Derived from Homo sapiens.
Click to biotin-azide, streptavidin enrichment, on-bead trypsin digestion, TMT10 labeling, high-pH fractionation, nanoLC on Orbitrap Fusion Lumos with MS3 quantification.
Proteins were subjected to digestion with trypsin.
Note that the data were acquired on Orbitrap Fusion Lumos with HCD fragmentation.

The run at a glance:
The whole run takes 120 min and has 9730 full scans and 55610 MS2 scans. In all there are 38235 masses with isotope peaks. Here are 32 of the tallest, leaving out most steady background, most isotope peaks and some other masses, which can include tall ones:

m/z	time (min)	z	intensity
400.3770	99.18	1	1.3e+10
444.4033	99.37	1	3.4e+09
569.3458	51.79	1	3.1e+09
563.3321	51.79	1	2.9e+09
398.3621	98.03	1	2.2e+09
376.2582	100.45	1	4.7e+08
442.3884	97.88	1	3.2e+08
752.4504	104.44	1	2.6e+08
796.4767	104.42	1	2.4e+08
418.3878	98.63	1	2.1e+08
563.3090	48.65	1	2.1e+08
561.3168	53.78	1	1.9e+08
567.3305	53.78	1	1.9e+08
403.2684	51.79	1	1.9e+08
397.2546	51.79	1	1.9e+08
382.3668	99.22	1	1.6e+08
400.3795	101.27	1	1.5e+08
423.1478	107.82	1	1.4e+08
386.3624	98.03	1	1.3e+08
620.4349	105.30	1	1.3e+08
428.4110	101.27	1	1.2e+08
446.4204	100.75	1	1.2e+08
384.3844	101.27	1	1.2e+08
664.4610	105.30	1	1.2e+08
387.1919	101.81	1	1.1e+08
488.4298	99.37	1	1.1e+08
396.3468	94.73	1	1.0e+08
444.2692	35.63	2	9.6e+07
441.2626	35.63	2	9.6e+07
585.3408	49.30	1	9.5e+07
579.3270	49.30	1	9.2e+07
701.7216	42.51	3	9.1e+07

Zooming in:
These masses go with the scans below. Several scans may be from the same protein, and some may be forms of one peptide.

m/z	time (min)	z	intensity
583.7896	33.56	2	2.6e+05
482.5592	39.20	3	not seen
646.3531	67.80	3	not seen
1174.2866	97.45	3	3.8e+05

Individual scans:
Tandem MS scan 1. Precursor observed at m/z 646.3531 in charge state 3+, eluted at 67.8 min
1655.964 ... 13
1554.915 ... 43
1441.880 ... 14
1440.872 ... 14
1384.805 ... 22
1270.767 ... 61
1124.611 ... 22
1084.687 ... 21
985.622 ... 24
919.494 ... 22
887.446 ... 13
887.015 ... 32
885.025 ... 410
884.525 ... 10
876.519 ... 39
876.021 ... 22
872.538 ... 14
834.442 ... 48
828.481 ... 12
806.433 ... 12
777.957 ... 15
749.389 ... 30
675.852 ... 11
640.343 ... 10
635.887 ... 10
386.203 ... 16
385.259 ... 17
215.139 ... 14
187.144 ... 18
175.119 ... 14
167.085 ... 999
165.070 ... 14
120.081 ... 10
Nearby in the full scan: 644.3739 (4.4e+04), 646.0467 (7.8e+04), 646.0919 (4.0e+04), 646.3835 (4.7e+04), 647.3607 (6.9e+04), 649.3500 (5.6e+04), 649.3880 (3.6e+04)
What it could be:
  VGIGLFALAHAAFSAAQHR	strong, 90%
Assigned peaks: imm(F) 120.081 | y1+ 175.119 | y12++ 640.343 | y13++ 675.852 | y14++ 749.389 | y16++ 834.442 | y8+ 887.446 | y18++ 919.494

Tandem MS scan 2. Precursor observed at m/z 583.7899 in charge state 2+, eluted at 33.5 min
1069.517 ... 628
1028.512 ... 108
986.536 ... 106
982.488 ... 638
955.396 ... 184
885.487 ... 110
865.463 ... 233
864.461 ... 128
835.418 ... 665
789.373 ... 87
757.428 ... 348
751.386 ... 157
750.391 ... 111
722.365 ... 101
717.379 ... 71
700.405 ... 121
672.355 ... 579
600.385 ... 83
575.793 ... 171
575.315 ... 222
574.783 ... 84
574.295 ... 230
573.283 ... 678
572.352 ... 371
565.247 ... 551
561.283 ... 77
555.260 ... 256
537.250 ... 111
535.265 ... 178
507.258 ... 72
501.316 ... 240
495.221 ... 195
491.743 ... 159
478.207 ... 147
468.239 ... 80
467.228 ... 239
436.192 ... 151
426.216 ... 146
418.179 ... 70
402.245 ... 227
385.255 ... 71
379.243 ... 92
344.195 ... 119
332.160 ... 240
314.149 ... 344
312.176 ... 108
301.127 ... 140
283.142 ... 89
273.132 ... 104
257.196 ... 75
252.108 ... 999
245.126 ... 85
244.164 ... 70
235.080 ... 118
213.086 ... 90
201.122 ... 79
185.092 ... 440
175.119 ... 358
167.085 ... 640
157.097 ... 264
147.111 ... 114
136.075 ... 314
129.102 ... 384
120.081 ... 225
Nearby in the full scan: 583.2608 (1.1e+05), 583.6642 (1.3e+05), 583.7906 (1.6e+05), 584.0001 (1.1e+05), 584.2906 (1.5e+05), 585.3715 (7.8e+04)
What it could be:
  PSFYVFNHR	very strong, 99%
Assigned peaks: imm(F) 120.081 | imm(Y) 136.075 | a2+ 157.097 | b2-H2O+ 167.085 | y1+ 175.119 | b2+ 185.092 | internal-NH 252.108 | y2+ 312.176 | b3-H2O+ 314.149 | b3+ 332.160 | y3+ 426.216 | a4+ 467.228 | y7++ 491.743 | b4+ 495.221 | y8++ 535.265 | y4+ 573.283 | prec-H2O++ 574.783 | y5+ 672.355 | y6+ 835.418 | y7+ 982.488 | y8+ 1069.517

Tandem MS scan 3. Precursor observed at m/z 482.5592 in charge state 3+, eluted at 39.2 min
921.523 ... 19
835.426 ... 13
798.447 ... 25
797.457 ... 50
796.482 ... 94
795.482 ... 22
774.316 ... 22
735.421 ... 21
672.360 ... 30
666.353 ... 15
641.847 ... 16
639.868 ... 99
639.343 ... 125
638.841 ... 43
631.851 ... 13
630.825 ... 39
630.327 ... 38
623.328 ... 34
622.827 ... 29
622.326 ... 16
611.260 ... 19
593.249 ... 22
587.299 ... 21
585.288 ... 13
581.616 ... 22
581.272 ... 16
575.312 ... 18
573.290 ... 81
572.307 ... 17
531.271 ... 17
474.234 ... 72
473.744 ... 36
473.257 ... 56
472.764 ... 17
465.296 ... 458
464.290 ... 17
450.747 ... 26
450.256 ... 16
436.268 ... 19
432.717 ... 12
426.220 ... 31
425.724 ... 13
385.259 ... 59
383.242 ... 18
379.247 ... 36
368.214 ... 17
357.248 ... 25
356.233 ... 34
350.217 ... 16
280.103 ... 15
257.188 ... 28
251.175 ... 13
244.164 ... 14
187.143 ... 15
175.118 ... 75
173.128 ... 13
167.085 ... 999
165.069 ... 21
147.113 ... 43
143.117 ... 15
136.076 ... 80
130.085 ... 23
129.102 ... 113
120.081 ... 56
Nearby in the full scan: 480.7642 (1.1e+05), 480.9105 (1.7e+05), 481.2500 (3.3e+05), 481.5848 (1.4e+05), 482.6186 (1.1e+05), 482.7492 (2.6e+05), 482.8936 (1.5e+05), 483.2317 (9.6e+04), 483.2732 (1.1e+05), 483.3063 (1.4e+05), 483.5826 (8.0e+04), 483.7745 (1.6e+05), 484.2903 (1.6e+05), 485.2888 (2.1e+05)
What it could be:
  (fo)-NHPSFYVFNHR	weak, 40%
  something else	weak, 60%
Assigned peaks: imm(F) 120.081 | imm(Y) 136.076 | y1+ 175.118 | b2+ 280.103 | y3+ 426.220 | y4+ 573.290 | b5-H2O+ 593.249 | b5+ 611.260 | y5+ 672.360 | b6+ 774.316 | y6+ 835.426

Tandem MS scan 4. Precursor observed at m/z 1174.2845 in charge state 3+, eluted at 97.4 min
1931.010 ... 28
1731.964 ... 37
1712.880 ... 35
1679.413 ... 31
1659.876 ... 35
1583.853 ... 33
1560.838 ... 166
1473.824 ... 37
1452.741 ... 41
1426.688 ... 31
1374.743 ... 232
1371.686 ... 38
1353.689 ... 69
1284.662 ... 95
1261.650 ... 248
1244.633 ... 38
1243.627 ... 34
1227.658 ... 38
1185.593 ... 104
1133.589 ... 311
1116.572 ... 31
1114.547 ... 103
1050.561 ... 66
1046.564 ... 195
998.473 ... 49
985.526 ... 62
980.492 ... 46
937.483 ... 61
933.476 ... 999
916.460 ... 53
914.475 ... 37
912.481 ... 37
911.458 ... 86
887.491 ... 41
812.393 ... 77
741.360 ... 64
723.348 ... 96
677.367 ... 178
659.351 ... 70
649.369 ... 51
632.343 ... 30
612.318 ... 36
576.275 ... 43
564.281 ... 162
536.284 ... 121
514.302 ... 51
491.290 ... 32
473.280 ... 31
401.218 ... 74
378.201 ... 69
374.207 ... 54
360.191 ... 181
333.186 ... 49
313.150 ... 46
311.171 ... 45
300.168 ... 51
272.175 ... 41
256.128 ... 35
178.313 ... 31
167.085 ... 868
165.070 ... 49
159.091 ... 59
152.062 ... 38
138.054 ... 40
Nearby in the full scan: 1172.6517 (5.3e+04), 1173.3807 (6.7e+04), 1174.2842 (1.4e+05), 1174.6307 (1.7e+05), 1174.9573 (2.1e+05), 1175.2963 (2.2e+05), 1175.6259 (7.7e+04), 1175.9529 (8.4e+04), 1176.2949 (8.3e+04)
What it could be:
  YTLWIPLYPLGC(cam)LAEAVSVIQSIPIFNETGR	very strong, 99%
Assigned peaks: imm(W) 159.091 | internal-LW-CO 272.175 | internal-LW 300.168 | y3+ 333.186 | b3-H2O+ 360.191 | internal-PLY 374.207 | b3+ 378.201 | internal-TLW 401.218 | internal-TLWI 514.302 | a4+ 536.284 | b4+ 564.281 | y5+ 576.275 | internal-PLGC(cam)LA 612.318 | a5+ 649.369 | b5-H2O+ 659.351 | b5+ 677.367 | y6+ 723.348 | b7+ 887.491 | y8-NH3+ 916.460 | y8+ 933.476 | y9+ 1046.564 | b8+ 1050.561 | y10-NH3+ 1116.572 | y10+ 1133.589 | y23-NH3++ 1227.658 | y11-H2O+ 1243.627 | y11-NH3+ 1244.633 | y11+ 1261.650 | y12+ 1374.743 | y13+ 1473.824 | y14+ 1560.838 | y15+ 1659.876 | y30++ 1679.413 | y18+ 1931.010

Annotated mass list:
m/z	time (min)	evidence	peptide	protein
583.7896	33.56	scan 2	PSFYVFNHR	MMGT1
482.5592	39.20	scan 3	(fo)-NHPSFYVFNHR (only a guess)	MMGT1, if the peptide is right
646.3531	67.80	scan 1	VGIGLFALAHAAFSAAQHR	MMGT1
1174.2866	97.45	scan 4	YTLWIPLYPLGC(cam)LAEAVSVIQSIPIFNETGR	HACD3

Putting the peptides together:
- Scans 1 and 2: 2 peptides of ER membrane protein complex subunit 5 (MMGT1, Q8N4V1). These scans cover residues 10-28 and 88-96 of its 131 residues. Scan 3 may belong here too.